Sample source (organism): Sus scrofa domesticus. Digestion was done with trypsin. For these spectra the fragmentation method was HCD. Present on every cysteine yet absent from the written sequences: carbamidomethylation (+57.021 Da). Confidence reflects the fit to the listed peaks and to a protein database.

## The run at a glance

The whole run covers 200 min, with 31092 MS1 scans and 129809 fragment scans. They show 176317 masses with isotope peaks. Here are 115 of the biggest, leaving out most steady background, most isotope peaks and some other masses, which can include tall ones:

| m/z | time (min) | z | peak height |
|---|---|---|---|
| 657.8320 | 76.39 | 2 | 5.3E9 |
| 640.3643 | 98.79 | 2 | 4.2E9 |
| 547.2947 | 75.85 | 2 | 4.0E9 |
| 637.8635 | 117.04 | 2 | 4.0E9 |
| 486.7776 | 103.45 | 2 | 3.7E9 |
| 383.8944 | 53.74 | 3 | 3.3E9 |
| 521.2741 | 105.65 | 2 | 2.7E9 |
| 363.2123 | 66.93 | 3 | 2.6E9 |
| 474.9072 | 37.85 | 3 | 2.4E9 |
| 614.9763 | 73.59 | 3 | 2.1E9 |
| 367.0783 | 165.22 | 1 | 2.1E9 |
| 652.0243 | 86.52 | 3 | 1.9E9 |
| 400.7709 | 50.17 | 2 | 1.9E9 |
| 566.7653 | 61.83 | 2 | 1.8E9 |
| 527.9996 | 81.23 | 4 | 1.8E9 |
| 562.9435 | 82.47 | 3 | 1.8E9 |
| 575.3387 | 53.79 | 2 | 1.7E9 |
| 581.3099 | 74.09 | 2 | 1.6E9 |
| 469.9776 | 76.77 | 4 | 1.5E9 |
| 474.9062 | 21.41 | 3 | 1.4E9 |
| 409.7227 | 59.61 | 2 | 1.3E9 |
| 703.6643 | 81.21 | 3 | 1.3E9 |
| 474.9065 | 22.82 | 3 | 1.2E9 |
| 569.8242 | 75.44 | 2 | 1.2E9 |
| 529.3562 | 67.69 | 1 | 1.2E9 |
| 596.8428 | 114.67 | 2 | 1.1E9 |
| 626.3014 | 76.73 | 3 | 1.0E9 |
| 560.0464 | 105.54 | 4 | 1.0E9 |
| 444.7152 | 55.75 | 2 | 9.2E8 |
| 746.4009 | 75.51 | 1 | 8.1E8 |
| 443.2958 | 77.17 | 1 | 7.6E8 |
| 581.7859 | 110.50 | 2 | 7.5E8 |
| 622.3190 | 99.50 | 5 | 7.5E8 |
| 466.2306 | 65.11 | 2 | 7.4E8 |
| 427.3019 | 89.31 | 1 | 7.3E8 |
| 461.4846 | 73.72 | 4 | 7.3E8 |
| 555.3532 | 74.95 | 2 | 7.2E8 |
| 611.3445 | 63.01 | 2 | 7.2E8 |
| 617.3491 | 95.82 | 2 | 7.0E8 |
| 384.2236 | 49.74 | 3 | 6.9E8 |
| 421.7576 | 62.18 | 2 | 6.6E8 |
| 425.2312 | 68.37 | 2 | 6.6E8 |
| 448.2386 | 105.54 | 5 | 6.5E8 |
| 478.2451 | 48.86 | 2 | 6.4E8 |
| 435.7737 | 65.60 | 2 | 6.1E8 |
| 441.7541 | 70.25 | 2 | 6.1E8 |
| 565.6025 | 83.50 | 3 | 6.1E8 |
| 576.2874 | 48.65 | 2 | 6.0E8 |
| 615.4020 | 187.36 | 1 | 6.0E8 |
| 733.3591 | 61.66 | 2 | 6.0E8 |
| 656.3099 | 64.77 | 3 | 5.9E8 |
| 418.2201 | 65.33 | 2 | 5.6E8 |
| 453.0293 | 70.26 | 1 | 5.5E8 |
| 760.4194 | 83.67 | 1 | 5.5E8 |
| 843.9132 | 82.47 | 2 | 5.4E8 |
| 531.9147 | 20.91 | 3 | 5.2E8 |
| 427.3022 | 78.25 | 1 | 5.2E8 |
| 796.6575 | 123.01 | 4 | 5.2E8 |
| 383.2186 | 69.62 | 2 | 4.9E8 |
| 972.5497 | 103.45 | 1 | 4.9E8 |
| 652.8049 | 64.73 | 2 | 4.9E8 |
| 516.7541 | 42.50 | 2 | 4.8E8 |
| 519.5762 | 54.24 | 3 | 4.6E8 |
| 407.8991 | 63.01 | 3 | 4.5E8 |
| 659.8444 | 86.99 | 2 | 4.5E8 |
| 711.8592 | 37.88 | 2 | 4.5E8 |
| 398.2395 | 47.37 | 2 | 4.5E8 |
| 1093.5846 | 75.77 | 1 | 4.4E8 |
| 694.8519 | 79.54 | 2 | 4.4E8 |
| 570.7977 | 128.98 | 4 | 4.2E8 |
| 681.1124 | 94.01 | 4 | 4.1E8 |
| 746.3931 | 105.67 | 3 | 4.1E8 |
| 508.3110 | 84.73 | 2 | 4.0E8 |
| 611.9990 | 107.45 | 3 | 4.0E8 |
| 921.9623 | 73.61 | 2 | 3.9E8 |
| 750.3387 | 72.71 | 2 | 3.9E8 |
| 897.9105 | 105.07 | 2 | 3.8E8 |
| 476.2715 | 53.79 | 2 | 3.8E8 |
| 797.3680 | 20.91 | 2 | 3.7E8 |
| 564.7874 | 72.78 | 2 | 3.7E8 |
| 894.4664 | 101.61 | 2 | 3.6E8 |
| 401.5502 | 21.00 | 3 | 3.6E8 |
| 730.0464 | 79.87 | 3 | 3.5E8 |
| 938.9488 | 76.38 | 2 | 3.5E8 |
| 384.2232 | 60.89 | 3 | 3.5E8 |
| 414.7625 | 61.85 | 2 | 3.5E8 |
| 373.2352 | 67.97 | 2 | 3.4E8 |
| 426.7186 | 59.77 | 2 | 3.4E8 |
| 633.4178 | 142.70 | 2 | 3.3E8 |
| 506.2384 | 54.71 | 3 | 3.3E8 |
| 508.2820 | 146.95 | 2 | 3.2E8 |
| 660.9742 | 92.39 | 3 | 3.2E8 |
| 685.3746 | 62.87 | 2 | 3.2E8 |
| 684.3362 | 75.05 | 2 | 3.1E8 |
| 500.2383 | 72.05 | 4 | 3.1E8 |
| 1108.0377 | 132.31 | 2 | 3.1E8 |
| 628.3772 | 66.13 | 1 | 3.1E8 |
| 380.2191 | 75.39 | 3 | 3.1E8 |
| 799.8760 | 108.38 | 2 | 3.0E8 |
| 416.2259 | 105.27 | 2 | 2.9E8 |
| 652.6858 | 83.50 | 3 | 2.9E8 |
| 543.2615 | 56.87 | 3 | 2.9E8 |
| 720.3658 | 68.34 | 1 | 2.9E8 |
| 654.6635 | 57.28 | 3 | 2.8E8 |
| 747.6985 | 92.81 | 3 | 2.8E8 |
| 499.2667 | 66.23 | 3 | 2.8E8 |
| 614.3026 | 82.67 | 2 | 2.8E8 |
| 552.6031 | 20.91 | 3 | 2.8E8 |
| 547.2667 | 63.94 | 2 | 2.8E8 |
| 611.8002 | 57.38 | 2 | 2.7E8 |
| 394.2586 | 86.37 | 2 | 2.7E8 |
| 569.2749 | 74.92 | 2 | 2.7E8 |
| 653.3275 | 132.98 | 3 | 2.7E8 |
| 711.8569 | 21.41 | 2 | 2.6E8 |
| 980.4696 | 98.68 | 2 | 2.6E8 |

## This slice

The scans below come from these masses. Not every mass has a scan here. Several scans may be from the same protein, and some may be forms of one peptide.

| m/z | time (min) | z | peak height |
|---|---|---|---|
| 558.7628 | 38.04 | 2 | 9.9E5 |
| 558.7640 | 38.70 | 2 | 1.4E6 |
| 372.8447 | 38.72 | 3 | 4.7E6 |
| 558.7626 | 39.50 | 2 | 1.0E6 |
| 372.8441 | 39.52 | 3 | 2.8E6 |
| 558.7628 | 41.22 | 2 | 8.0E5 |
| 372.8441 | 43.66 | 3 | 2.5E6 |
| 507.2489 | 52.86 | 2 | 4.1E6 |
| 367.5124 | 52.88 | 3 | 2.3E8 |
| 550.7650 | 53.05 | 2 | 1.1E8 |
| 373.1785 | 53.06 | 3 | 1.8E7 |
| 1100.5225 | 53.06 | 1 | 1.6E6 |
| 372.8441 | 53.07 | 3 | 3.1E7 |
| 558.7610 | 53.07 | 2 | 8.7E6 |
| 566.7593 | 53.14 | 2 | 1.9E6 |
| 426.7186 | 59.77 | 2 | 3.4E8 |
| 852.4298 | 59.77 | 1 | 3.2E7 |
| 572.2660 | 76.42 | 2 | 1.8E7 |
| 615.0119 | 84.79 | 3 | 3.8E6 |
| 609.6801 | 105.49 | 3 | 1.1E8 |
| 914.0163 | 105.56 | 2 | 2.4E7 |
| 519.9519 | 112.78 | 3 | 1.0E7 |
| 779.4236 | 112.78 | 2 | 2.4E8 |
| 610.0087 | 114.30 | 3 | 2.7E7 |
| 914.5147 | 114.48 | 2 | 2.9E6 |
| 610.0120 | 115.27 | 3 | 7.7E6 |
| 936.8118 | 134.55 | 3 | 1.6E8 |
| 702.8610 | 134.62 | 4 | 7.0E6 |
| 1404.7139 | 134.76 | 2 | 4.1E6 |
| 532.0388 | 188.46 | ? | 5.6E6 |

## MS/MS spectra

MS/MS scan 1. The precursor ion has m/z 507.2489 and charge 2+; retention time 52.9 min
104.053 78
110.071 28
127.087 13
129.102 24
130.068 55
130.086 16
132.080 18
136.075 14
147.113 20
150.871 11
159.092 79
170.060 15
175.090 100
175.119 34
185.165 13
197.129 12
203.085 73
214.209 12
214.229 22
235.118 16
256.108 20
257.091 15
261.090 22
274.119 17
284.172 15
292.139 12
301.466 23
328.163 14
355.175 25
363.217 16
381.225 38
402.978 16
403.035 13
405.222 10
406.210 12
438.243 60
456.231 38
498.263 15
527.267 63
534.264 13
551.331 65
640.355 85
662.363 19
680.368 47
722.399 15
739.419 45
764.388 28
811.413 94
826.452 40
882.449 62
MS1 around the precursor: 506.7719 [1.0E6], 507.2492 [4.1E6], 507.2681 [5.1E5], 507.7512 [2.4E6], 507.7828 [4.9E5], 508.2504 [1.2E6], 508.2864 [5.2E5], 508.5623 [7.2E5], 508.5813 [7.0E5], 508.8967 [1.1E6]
Fragment annotation: a2 at 175.09, y7 at 811.41, M immonium at 104.05, b2 at 203.09, y5 at 551.33, y8 at 882.45, y4 at 438.24, y6 at 680.37, y3 at 381.23, H immonium at 110.07, y1-H2O at 129.10, internal ME at 261.09, y1 at 147.11, y6-H2O at 662.36, y1-NH3 at 130.09, internal PH at 235.12, y3-H2O at 363.22, y2 at 284.17, y7(2+) at 406.21, internal GPH at 292.14, internal LGPH at 405.22
Peptide: MAMELGPHK (near certain)
Protein: Carbonyl reductase [NADPH] 2 (CBR2, Q29529)

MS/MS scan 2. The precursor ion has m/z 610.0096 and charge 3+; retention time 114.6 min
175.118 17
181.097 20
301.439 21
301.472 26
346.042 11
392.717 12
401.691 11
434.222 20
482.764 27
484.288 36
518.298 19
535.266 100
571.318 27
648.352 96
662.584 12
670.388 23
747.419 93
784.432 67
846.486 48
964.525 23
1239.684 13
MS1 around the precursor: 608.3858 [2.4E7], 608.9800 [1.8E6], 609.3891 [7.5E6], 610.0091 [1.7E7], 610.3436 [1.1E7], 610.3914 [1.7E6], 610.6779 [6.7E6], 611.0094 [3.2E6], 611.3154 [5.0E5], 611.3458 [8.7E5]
Fragment annotation: y5 at 535.27, y6 at 648.35, y7 at 747.42, b7 at 784.43, y8 at 846.49, b4 at 484.29, b9-H2O(2+) at 482.76, b5 at 571.32, b6 at 670.39, b9-H2O at 964.53, y4 at 434.22, y1 at 175.12, y12-H2O at 1239.68, b7(2+) at 392.72
Peptide: IRVN(deam)SVNPTVVLTAMGR (very likely)
Protein: Carbonyl reductase [NADPH] 2 (CBR2, Q29529)

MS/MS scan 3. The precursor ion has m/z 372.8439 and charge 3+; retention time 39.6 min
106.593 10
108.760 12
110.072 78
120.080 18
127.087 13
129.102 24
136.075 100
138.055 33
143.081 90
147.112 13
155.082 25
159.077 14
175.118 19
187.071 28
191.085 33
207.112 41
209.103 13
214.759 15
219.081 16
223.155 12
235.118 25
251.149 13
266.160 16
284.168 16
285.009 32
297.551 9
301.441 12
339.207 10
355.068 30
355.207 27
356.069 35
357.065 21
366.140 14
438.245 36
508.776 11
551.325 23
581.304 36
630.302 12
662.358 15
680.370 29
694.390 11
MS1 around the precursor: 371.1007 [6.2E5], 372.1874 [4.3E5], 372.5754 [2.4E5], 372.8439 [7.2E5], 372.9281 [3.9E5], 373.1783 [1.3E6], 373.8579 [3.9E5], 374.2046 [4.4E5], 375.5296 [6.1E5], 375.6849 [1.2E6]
Compared with scan 1, this peptide measures about 103.03 Da heavier. Recurring here: that scan's y1, y2, y4, y5 and y6.
Fragment annotation: H immonium at 110.07, y4 at 438.25, a2 at 191.09, y6 at 680.37, y1-H2O at 129.10, y5 at 551.33, y2-H2O at 266.16, y2 at 284.17, b2 at 219.08, y6-H2O at 662.36, y1 at 147.11
Peptide: SMAM(ox)ELGPHK (near certain)
Protein: Carbonyl reductase [NADPH] 2 (CBR2, Q29529)

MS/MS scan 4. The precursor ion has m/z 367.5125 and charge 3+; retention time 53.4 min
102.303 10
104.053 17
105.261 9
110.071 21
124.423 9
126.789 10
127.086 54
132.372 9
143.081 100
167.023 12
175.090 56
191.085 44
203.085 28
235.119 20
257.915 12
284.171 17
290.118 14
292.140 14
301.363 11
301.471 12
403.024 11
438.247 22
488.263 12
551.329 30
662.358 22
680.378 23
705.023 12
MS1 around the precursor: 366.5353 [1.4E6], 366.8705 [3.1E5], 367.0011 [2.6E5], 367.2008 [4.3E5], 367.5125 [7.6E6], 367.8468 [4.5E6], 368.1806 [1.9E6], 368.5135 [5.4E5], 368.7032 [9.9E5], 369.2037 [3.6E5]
Against scan 3, the neutral mass is about 15.99 Da lighter. The peaks in common include scan 3's y2, y4, y5 and y6.
Fragment annotation: a2 at 191.09, y5 at 551.33, y6 at 680.38, y4 at 438.25, y6-H2O at 662.36, H immonium at 110.07, y2 at 284.17, M immonium at 104.05, internal GPH at 292.14, b3 at 290.12
Peptide: SMAMELGPHK (near certain)
Protein: Carbonyl reductase [NADPH] 2 (CBR2, Q29529)

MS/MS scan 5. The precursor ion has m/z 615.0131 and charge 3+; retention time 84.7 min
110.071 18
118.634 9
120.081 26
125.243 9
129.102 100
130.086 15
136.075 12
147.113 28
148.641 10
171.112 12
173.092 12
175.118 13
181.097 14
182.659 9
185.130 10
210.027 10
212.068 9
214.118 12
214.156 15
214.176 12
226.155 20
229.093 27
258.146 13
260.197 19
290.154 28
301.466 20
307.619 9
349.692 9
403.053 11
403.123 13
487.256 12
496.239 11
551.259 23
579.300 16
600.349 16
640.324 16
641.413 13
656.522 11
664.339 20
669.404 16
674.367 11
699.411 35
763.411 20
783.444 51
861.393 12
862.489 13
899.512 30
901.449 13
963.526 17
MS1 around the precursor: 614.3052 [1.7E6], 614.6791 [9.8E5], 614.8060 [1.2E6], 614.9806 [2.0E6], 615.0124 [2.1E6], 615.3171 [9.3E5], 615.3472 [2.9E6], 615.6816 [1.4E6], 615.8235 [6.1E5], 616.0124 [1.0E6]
Fragment annotation: b7 at 783.44, y7-CH4SO at 699.41, y5 at 551.26, y7 at 763.41, y6 at 664.34, y9 at 963.53, b6 at 669.40, y11-NH3(2+) at 579.30, y6-CH4SO at 600.35, y8 at 862.49, y1 at 175.12
Peptide: IRVNSVNPTVVLTAM(ox)GR (near certain)
Protein: Carbonyl reductase [NADPH] 2 (CBR2, Q29529)

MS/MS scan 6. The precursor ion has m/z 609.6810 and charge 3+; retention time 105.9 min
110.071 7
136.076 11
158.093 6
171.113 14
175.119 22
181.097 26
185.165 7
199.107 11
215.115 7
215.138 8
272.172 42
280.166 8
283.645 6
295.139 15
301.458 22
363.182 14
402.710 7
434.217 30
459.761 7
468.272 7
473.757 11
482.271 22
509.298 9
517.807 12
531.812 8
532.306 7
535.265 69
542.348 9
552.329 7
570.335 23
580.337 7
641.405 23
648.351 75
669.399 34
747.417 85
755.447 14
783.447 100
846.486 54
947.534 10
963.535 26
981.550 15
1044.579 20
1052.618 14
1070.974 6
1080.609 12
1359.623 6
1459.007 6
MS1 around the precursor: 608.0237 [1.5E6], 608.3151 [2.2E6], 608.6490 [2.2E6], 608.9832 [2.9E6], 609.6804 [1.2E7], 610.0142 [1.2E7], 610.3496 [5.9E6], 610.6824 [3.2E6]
Against scan 2, the neutral mass is about 0.99 Da lighter. Recurring here: that scan's y1, y4, y5, y6, y7 and y8. Moved by the same mass: that scan's b5 to 570.34, b6 to 669.40, b7 to 783.45.
Fragment annotation: b7 at 783.45, y7 at 747.42, y6 at 648.35, y5 at 535.27, y8 at 846.49, b6 at 669.40, y4 at 434.22, b9-H2O at 963.54, internal PT-H2O at 181.10, b5 at 570.34, a6 at 641.41, y1 at 175.12, b9-H2O(2+) at 482.27, y10 at 1044.58, b9 at 981.55, internal PT-CO at 171.11, y3 at 363.18, a7 at 755.45, a10 at 1052.62, b10 at 1080.61, internal PT at 199.11, y9 at 947.53, b10-H2O(2+) at 531.81, internal LT at 215.14, b5-H2O at 552.33, y2-NH3 at 215.12, y1-NH3 at 158.09
Peptide: IRVNSVNPTVVLTAMGR (near certain)
Protein: Carbonyl reductase [NADPH] 2 (CBR2, Q29529)

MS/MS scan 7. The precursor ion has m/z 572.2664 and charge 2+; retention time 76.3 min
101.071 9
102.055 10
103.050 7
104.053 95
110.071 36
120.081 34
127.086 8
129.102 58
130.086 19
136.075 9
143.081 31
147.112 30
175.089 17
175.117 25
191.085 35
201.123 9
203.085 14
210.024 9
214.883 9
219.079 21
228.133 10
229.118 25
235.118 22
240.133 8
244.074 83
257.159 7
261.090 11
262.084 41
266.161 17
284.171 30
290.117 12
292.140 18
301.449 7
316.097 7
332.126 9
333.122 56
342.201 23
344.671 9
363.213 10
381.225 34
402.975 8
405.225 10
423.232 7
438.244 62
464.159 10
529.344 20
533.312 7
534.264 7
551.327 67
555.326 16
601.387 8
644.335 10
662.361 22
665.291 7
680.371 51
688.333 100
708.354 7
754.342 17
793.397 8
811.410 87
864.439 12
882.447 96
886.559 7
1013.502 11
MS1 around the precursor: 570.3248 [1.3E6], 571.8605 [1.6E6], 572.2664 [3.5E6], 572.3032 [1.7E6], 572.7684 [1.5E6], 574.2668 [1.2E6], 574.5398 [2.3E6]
Against scan 4, the neutral mass is about 43.00 Da heavier. The peaks in common include that scan's y2, y4, y5 and y6. Moved by the same mass: that scan's b3 to 333.12.
Fragment annotation: y8 at 882.45, M immonium at 104.05, y7 at 811.41, b2-H2O at 244.07, y5 at 551.33, y4 at 438.24, y1-H2O at 129.10, b3 at 333.12, y6 at 680.37, b2 at 262.08, H immonium at 110.07, y3 at 381.23, y1 at 147.11, y2 at 284.17, y6-H2O at 662.36, internal PH at 235.12, y1-NH3 at 130.09, internal GPH at 292.14, y2-H2O at 266.16, internal MA-CO at 175.09, internal MA at 203.09, y8-H2O at 864.44, internal ME at 261.09, internal LGPH at 405.23, b4 at 464.16, E immonium at 102.06, y3-H2O at 363.21, internal AME at 332.13, y7-H2O at 793.40, a1 at 103.05
Peptide: (carb)-SMAMELGPHK (very likely)
Protein: Carbonyl reductase [NADPH] 2 (CBR2, Q29529)

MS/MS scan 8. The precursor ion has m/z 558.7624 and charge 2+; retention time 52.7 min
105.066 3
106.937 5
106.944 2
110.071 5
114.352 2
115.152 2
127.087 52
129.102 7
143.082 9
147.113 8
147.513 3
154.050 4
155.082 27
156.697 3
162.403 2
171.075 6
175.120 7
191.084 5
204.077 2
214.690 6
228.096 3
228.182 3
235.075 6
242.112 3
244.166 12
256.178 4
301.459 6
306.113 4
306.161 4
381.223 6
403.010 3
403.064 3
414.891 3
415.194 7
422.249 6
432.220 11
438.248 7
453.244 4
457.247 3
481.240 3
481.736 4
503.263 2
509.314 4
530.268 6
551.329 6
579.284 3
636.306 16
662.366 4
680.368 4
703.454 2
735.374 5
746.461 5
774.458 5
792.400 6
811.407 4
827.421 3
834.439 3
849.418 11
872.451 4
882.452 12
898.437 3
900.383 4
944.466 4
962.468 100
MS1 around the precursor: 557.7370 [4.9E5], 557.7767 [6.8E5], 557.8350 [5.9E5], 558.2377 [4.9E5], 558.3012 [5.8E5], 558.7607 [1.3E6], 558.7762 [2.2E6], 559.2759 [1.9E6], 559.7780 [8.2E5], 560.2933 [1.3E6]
Same neutral mass as scan 3, in a different charge state, but 13 min later. A modification may sit on another residue here, which would move the fragments between the two sites. Recurring here: scan 3's y1, y4, y5 and y6.
Fragment annotation: y8 at 882.45, y1 at 147.11, y1-H2O at 129.10, y4 at 438.25, b2-CH4SO at 171.08, b2 at 235.08, y3 at 381.22, y5 at 551.33, H immonium at 110.07, y7 at 811.41, b3 at 306.11, y6 at 680.37, y6-H2O at 662.37, b3-CH4SO at 242.11
Peptide: SM(ox)AMELGPHK (very likely)
Protein: Carbonyl reductase [NADPH] 2 (CBR2, Q29529)

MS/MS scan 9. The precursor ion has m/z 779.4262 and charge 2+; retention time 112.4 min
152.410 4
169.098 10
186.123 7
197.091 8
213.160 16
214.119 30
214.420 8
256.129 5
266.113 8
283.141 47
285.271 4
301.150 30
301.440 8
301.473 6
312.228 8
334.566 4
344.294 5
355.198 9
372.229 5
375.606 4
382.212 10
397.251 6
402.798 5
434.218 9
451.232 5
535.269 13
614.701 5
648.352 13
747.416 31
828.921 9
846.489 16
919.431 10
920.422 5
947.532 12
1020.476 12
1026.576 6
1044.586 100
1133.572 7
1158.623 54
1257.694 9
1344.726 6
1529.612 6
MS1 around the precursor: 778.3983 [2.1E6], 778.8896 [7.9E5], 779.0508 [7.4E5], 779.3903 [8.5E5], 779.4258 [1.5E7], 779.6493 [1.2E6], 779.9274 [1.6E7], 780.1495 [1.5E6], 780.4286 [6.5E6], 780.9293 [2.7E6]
Against scan 6, the neutral mass is about 269.18 Da lighter. The peaks in common include that scan's y4, y5, y6, y7, y8, y9 and y10. Moved by the same mass: that scan's b5 to 301.15 (b3 here).
Fragment annotation: y10 at 1044.59, y11 at 1158.62, b3-H2O at 283.14, y7 at 747.42, b3 at 301.15, b2 at 214.12, y8 at 846.49, internal VL at 213.16, y6 at 648.35, y5 at 535.27, y9 at 947.53, b4-H2O at 382.21, y12 at 1257.69, y4 at 434.22, b2-NH3 at 197.09, internal VVL at 312.23, a2 at 186.12, y13 at 1344.73, y10-H2O at 1026.58
Peptide: VNSVNPTVVLTAMGR (near certain)
Protein: Carbonyl reductase [NADPH] 2 (CBR2, Q29529)

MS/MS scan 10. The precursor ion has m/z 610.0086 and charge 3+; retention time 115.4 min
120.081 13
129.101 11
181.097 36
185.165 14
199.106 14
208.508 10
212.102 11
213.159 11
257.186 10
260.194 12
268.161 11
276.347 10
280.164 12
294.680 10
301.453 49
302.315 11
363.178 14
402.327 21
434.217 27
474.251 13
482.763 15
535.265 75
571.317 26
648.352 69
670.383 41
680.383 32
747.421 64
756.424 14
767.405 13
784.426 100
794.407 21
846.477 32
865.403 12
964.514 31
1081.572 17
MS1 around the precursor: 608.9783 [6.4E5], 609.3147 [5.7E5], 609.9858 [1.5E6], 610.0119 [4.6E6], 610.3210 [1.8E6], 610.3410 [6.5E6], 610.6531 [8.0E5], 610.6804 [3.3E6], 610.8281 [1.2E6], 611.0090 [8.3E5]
Same precursor as scan 2. Recurring here: that scan's b5, b6, b7, y4, y5, y6, y7 and y8.
Fragment annotation: b7 at 784.43, y5 at 535.27, y6 at 648.35, y7 at 747.42, b6 at 670.38, internal PT-H2O at 181.10, y8 at 846.48, b9-H2O at 964.51, y4 at 434.22, b5 at 571.32, b9-H2O(2+) at 482.76, internal PT at 199.11, y3 at 363.18, internal VL-CO at 185.17, b7-NH3 at 767.41, internal VL at 213.16, internal NP at 212.10
Peptide: IRVN(deam)SVNPTVVLTAMGR (very likely)
Protein: Carbonyl reductase [NADPH] 2 (CBR2, Q29529)

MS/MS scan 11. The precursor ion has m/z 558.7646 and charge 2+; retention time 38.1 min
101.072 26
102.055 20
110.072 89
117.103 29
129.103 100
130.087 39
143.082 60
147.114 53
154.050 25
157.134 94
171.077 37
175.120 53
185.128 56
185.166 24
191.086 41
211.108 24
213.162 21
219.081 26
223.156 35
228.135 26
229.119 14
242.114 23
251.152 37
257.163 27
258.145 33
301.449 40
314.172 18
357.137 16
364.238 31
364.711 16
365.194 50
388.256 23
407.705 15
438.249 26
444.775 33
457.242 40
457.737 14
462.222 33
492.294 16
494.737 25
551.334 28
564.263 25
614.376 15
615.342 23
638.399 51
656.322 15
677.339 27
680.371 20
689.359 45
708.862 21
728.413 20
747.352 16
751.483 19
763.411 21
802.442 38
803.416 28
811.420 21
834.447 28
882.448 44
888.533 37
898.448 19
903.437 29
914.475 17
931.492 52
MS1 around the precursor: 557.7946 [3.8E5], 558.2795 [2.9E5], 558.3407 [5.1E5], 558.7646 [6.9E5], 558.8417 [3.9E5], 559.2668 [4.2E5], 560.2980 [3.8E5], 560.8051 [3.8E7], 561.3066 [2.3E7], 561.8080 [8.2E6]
Same precursor as scan 8, but 15 min earlier. A modification may sit on another residue here, which would move the fragments between the two sites. Recurring here: that scan's y1, y4, y5 and y6.
Fragment annotation: y1-H2O at 129.10, H immonium at 110.07, y1 at 147.11, a2 at 191.09, y1-NH3 at 130.09, y8-CH4SO at 834.45, y5 at 551.33, b2 at 219.08, y4 at 438.25, y7-CH4SO at 763.41, y6 at 680.37, E immonium at 102.06, y8 at 898.45
Peptide: SMAM(ox)ELGPHK (likely) or SM(ox)AMELGPHK (long shot)
Protein: Carbonyl reductase [NADPH] 2 (CBR2, Q29529)
Looks chimeric with: VQHIHLLQK/2 at m/z 558.34, with b2 at 228.14, b3 at 365.19, y3 at 388.26, b5 at 615.34, y5 at 638.40, y6 at 751.48

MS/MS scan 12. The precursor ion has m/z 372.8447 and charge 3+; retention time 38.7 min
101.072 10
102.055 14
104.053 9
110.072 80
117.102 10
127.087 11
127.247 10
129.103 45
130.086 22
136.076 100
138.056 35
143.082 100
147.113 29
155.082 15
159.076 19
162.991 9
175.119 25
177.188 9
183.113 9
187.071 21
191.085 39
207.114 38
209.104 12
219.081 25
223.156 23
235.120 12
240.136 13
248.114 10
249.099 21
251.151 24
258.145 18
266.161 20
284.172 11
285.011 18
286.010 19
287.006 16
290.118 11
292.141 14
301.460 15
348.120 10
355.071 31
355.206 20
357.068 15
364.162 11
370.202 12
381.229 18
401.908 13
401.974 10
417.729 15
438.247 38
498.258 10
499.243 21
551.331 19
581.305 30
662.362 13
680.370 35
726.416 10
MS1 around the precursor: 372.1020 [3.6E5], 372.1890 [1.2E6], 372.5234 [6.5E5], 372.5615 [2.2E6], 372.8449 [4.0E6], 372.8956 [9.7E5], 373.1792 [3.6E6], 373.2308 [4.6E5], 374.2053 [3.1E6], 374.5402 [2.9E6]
The same neutral mass as scan 8, in a different charge state, but 14 min earlier. A modification may sit on another residue here, which would move the fragments between the two sites. Shared peaks include scan 8's y1, y3, y4, y5 and y6.
Fragment annotation: H immonium at 110.07, y1-H2O at 129.10, a2 at 191.09, y4 at 438.25, y6 at 680.37, y1 at 147.11, b2 at 219.08, y1-NH3 at 130.09, y2-H2O at 266.16, y5 at 551.33, y3 at 381.23, internal GPH at 292.14, E immonium at 102.06, y6-H2O at 662.36, y2 at 284.17, b3 at 290.12, internal AM(ox)E at 348.12, M immonium at 104.05
Peptide: SMAM(ox)ELGPHK (near certain)
Protein: Carbonyl reductase [NADPH] 2 (CBR2, Q29529)

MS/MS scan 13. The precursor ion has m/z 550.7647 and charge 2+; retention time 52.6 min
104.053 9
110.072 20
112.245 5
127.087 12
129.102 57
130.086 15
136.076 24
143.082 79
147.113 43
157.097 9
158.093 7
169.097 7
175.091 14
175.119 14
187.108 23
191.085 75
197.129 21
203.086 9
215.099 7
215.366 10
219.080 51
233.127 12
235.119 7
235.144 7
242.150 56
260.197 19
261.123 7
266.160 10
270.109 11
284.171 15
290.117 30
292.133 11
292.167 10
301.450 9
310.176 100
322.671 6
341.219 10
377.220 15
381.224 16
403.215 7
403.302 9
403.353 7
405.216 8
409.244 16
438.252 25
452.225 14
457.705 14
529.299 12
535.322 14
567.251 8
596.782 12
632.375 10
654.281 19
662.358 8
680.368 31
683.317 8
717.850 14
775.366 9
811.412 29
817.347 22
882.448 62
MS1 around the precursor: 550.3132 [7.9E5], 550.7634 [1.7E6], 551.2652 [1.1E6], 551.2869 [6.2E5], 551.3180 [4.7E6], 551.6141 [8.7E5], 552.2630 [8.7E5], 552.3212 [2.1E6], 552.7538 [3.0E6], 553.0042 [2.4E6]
The same neutral mass as scan 4, at another charge. Shared peaks include that scan's b3, y2, y4 and y6.
Fragment annotation: a2 at 191.09, y8 at 882.45, y1-H2O at 129.10, b2 at 219.08, y1 at 147.11, y6 at 680.37, b3 at 290.12, y7 at 811.41, y4 at 438.25, b8 at 817.35, H immonium at 110.07, y3 at 381.22, y1-NH3 at 130.09, y2 at 284.17, y2-H2O at 266.16, M immonium at 104.05, y6-H2O at 662.36
Peptide: SMAMELGPHK (near certain)
Protein: Carbonyl reductase [NADPH] 2 (CBR2, Q29529)

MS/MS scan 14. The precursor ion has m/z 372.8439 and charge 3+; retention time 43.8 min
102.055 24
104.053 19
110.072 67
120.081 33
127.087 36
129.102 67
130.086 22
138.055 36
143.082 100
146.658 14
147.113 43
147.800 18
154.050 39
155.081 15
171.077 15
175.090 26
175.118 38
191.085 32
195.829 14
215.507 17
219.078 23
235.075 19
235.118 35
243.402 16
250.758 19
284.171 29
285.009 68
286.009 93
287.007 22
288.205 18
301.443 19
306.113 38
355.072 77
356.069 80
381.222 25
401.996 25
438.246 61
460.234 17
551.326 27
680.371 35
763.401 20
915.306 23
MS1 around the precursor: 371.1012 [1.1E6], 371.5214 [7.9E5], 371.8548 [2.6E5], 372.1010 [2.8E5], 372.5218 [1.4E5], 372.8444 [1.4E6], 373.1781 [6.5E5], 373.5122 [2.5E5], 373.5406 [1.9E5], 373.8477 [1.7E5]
Same precursor as scan 3, but 4 min later. A modification may sit on another residue here, which would move the fragments between the two sites. The peaks in common include scan 3's y1, y2, y4, y5 and y6.
Fragment annotation: H immonium at 110.07, y1-H2O at 129.10, y4 at 438.25, y1 at 147.11, b3 at 306.11, y6 at 680.37, y2 at 284.17, y5 at 551.33, y3 at 381.22, E immonium at 102.06, y1-NH3 at 130.09, b2 at 235.08, M immonium at 104.05, b2-CH4SO at 171.08
Peptide: SM(ox)AMELGPHK (likely) or SMAM(ox)ELGPHK (long shot)
Protein: Carbonyl reductase [NADPH] 2 (CBR2, Q29529)

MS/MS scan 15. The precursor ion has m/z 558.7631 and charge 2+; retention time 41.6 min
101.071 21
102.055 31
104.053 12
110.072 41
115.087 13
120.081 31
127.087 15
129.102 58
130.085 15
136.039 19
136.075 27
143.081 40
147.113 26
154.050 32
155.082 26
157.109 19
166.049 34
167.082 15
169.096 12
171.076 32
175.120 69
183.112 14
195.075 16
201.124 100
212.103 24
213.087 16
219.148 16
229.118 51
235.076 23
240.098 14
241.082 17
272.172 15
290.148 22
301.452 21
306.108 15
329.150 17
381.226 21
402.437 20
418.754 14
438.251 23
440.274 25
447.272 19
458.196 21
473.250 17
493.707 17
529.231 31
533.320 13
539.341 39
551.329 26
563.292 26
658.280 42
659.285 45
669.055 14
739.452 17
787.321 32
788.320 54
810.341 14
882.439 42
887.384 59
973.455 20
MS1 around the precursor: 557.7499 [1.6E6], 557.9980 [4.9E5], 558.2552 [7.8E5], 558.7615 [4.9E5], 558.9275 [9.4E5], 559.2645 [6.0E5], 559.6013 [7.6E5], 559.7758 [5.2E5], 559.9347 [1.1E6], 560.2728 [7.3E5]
The same neutral mass as scan 12, at another charge, but 3 min later. A modification may sit on another residue here, which would move the fragments between the two sites. The peaks in common include scan 12's y1, y3, y4 and y5.
Fragment annotation: y1-H2O at 129.10, y8 at 882.44, H immonium at 110.07, b2-CH4SO at 171.08, E immonium at 102.06, y5 at 551.33, y1 at 147.11, y4 at 438.25, b2 at 235.08, y3 at 381.23, b3 at 306.11, y1-NH3 at 130.09, M immonium at 104.05
Peptide: SM(ox)AMELGPHK (near certain)
Protein: Carbonyl reductase [NADPH] 2 (CBR2, Q29529)

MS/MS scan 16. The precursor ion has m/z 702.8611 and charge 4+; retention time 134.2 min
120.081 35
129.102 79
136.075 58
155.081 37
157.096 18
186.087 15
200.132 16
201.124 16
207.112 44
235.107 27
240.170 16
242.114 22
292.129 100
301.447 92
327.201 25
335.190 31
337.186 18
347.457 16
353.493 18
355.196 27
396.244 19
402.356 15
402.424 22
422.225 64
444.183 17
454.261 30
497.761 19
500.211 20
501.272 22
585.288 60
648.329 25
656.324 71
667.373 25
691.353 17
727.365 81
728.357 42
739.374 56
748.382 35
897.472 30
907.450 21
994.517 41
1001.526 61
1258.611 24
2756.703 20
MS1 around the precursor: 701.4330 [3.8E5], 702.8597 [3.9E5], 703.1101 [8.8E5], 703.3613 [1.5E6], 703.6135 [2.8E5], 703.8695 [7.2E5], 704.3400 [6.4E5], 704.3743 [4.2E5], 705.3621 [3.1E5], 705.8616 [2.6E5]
Fragment annotation: y7 at 727.37, a2 at 129.10, y6 at 656.32, y4 at 422.23, y5 at 585.29, Y immonium at 136.08, y14-NH3(2+) at 739.37, internal AY-CO at 207.11, y10 at 994.52, internal PG at 155.08, y3 at 335.19, y9 at 897.47, internal AY at 235.11, internal PGSI at 355.20, internal IVN at 327.20, y12 at 1258.61, internal PGS at 242.11, y10(2+) at 497.76, b2 at 157.10, internal SI at 201.12
Peptide: GVPGSIVNVSSMVSHVTYPGLAAYSSTK (very likely)
Protein: Carbonyl reductase [NADPH] 2 (CBR2, Q29529)

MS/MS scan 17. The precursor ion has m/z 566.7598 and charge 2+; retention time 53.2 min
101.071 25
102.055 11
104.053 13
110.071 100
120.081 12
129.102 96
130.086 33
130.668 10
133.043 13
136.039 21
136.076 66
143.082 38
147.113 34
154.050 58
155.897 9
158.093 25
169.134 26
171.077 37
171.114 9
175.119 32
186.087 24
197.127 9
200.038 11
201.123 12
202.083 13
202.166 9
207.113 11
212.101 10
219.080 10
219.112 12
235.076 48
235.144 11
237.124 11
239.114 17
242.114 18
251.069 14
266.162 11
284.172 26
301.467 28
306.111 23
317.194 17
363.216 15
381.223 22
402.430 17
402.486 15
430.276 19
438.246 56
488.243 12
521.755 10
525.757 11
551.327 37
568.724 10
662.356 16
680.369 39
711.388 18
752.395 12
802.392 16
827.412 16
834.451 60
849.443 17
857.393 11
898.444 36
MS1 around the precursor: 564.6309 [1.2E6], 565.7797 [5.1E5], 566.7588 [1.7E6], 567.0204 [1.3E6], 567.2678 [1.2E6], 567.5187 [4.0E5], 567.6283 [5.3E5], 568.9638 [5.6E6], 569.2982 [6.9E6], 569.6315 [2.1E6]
Relative to scan 12, this peptide measures about 15.99 Da heavier. The peaks in common include scan 12's y1, y2, y3, y4, y5 and y6. Shifted by that mass: scan 12's b2 to 235.08, b3 to 306.11.
Fragment annotation: H immonium at 110.07, y1-H2O at 129.10, y8-CH4SO at 834.45, y4 at 438.25, b2 at 235.08, y6 at 680.37, b2-CH4SO at 171.08, y5 at 551.33, y8 at 898.44, y1 at 147.11, y1-NH3 at 130.09, y2 at 284.17, b3 at 306.11, y3 at 381.22, b3-CH4SO at 242.11, y7 at 827.41, y6-H2O at 662.36, y3-H2O at 363.22, M immonium at 104.05, E immonium at 102.06, y2-H2O at 266.16
Peptide: SM(ox)AM(ox)ELGPHK (near certain)
Protein: Carbonyl reductase [NADPH] 2 (CBR2, Q29529)

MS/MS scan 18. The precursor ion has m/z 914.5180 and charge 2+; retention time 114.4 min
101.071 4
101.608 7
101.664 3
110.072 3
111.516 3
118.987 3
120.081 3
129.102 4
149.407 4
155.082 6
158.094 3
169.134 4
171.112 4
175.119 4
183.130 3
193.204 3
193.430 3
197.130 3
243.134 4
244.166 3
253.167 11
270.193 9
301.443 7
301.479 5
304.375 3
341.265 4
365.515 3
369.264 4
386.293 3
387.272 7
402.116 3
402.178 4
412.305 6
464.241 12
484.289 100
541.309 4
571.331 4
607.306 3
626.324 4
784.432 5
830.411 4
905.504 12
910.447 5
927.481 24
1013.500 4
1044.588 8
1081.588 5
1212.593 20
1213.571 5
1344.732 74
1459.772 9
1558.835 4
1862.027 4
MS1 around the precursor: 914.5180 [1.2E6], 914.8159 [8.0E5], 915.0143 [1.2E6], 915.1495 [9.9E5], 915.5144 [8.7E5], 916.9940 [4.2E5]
The same neutral mass as scan 2, at another charge and at about the same time. Recurring here: that scan's b4, b7 and y1.
Fragment annotation: b4 at 484.29, y13 at 1344.73, precursor-H2O(2+) at 905.50, b2-NH3 at 253.17, y14 at 1459.77, b2 at 270.19, y10 at 1044.59, b10 at 1081.59, b7 at 784.43, y15 at 1558.84, b3 at 369.26, b10(2+) at 541.31, a3 at 341.27, y1 at 175.12, y1-NH3 at 158.09
Peptide: IRVN(deam)SVNPTVVLTAMGR (toss-up)
Protein: Carbonyl reductase [NADPH] 2 (CBR2, Q29529), if the peptide is right

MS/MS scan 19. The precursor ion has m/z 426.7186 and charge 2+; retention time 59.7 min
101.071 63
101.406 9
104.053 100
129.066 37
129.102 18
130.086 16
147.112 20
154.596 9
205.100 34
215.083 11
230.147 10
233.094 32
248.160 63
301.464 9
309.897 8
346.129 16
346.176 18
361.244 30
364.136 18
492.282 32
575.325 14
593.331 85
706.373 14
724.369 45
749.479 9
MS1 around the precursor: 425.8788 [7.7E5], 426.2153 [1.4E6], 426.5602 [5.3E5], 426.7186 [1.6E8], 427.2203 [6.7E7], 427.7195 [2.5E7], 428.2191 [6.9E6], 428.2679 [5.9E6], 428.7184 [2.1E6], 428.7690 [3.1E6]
Fragment annotation: M immonium at 104.05, y5 at 593.33, y2 at 248.16, a2 at 101.07, y6 at 724.37, b2 at 129.07, internal MT-CO at 205.10, internal MT at 233.09, y4 at 492.28, y3 at 361.24, y1 at 147.11, y1-H2O at 129.10, internal TML at 346.18, internal MTM at 364.14, y1-NH3 at 130.09, y5-H2O at 575.33, internal MT-H2O at 215.08, y2-H2O at 230.15
Peptide: GAMTMLTK (near certain)
Protein: Carbonyl reductase [NADPH] 2 (CBR2, Q29529)

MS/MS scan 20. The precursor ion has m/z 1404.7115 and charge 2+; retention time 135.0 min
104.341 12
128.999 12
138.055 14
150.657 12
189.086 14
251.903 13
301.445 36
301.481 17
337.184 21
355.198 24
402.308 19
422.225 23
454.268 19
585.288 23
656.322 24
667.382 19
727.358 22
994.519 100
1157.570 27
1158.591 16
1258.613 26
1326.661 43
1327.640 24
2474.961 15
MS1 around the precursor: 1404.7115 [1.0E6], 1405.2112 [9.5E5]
Same neutral mass as scan 16, at another charge. Shared peaks include scan 16's y4, y5, y6, y7, y10 and y12.
Fragment annotation: y10 at 994.52, y26(2+) at 1326.66, y11 at 1157.57, y12 at 1258.61, y6 at 656.32, internal PGSI at 355.20, y4 at 422.23, y5 at 585.29, y7 at 727.36, internal ST at 189.09
Peptide: GVPGSIVNVSSMVSHVTYPGLAAYSSTK (very likely)
Protein: Carbonyl reductase [NADPH] 2 (CBR2, Q29529)

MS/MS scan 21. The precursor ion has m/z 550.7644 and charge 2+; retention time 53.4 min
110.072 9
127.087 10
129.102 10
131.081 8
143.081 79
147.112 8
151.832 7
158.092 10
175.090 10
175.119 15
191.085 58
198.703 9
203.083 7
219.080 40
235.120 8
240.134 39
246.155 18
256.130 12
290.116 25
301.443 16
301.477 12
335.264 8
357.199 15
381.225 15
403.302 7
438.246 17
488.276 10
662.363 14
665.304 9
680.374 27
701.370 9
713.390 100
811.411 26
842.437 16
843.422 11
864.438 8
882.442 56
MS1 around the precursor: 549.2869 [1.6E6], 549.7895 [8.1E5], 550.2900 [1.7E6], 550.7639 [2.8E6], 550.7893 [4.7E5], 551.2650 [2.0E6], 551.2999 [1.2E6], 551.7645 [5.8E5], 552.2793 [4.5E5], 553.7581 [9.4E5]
The same precursor as scan 13. Shared peaks include scan 13's b2, b3, y1, y3, y4, y6, y7 and y8.
Fragment annotation: a2 at 191.09, y8 at 882.44, b2 at 219.08, y6 at 680.37, y7 at 811.41, b3 at 290.12, y4 at 438.25, y3 at 381.23, y6-H2O at 662.36, y1-H2O at 129.10, H immonium at 110.07, y8-H2O at 864.44, y1 at 147.11
Peptide: SMAMELGPHK (near certain)
Protein: Carbonyl reductase [NADPH] 2 (CBR2, Q29529)

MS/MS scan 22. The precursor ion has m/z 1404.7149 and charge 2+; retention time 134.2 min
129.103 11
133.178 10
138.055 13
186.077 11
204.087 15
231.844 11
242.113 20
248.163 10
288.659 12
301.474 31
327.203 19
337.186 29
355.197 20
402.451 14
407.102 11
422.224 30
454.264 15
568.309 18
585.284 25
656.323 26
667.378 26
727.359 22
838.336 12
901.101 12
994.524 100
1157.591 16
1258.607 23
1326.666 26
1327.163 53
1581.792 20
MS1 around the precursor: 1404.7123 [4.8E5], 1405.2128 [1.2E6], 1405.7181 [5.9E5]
Same neutral mass as scan 16, in a different charge state and at about the same time. Recurring here: that scan's y4, y5, y6, y7, y10 and y12.
Fragment annotation: y10 at 994.52, y26(2+) isotope at 1327.16, y4 at 422.22, y6 at 656.32, y26(2+) at 1326.67, y5 at 585.28, y12 at 1258.61, y7 at 727.36, internal PGS at 242.11, internal PGSI at 355.20, y15 at 1581.79, internal IVN at 327.20, internal PGSIVN at 568.31, y11 at 1157.59, internal PGSIV at 454.26, a2 at 129.10, y2 at 248.16
Peptide: GVPGSIVNVSSMVSHVTYPGLAAYSSTK (very likely)
Protein: Carbonyl reductase [NADPH] 2 (CBR2, Q29529)

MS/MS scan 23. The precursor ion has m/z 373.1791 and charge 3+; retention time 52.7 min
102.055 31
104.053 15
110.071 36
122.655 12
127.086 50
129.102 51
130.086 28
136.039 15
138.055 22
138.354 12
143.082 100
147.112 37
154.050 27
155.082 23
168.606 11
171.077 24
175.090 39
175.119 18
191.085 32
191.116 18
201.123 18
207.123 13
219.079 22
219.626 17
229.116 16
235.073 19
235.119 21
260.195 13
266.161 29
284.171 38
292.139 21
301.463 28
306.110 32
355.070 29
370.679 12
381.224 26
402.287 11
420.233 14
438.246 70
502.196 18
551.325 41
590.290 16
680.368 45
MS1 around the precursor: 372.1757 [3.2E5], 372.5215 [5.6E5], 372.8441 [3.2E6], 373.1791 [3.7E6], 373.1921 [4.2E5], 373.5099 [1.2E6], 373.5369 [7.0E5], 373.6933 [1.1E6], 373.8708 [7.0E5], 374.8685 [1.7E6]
Fragment annotation: y4 at 438.25, y1-H2O at 129.10, y6 at 680.37, y5 at 551.33, y2 at 284.17, y1 at 147.11, H immonium at 110.07, b3 at 306.11, E immonium at 102.06, y2-H2O at 266.16, y1-NH3 at 130.09, y3 at 381.22, b2-CH4SO at 171.08, internal GPH at 292.14, b2 at 235.07, y3(2+) at 191.12, b5-CH4SO at 502.20, y4(2+) at 219.63, M immonium at 104.05, y4-H2O at 420.23
Peptide: SM(ox)AMELGPHK via the M+1 peak (likely) or SMAM(ox)ELGPHK via the M+1 peak (long shot)
Protein: Carbonyl reductase [NADPH] 2 (CBR2, Q29529)

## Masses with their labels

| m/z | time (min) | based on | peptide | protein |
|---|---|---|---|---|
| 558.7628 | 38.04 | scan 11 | SMAM(ox)ELGPHK (site uncertain) | CBR2 |
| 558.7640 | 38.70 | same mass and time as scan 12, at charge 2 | SMAM(ox)ELGPHK | CBR2 |
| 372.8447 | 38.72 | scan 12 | SMAM(ox)ELGPHK | CBR2 |
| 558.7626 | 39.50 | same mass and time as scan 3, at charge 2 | SMAM(ox)ELGPHK | CBR2 |
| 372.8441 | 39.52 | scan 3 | SMAM(ox)ELGPHK | CBR2 |
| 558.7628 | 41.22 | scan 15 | SM(ox)AMELGPHK | CBR2 |
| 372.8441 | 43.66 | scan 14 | SM(ox)AMELGPHK (site uncertain) | CBR2 |
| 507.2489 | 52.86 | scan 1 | MAMELGPHK | CBR2 |
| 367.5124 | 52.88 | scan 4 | SMAMELGPHK | CBR2 |
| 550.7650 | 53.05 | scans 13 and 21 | SMAMELGPHK | CBR2 |
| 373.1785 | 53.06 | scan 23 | SM(ox)AMELGPHK via the M+1 peak (site uncertain) | CBR2 |
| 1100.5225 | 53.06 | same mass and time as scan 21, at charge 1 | SMAMELGPHK | CBR2 |
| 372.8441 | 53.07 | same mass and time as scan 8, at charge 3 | SM(ox)AMELGPHK | CBR2 |
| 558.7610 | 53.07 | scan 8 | SM(ox)AMELGPHK | CBR2 |
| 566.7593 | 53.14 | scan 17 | SM(ox)AM(ox)ELGPHK | CBR2 |
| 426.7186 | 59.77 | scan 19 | GAMTMLTK | CBR2 |
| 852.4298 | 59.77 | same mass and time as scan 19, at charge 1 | GAMTMLTK | CBR2 |
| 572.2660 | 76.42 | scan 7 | (carb)-SMAMELGPHK | CBR2 |
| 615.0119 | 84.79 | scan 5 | IRVNSVNPTVVLTAM(ox)GR | CBR2 |
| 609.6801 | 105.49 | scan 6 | IRVNSVNPTVVLTAMGR | CBR2 |
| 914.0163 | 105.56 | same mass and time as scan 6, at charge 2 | IRVNSVNPTVVLTAMGR | CBR2 |
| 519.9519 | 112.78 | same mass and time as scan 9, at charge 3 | VNSVNPTVVLTAMGR | CBR2 |
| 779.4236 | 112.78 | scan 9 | VNSVNPTVVLTAMGR | CBR2 |
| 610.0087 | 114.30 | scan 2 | IRVN(deam)SVNPTVVLTAMGR | CBR2 |
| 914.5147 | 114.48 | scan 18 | IRVN(deam)SVNPTVVLTAMGR (uncertain) | CBR2, if the peptide is right |
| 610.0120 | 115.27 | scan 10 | IRVN(deam)SVNPTVVLTAMGR | CBR2 |
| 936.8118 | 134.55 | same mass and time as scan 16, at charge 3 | GVPGSIVNVSSMVSHVTYPGLAAYSSTK | CBR2 |
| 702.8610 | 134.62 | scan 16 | GVPGSIVNVSSMVSHVTYPGLAAYSSTK | CBR2 |
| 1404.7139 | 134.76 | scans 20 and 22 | GVPGSIVNVSSMVSHVTYPGLAAYSSTK | CBR2 |
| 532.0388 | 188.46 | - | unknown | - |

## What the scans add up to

- Scans 1, 2, 3, 4, 5, 6, 7, 8, 9, 10, 11, 12, 13, 14, 15, 16, 17, 19, 20, 21, 22 and 23: 6 peptides of Carbonyl reductase [NADPH] 2 (CBR2, Q29529). These scans cover residues 126-188 of its 244 residues. Scan 18 may belong here too.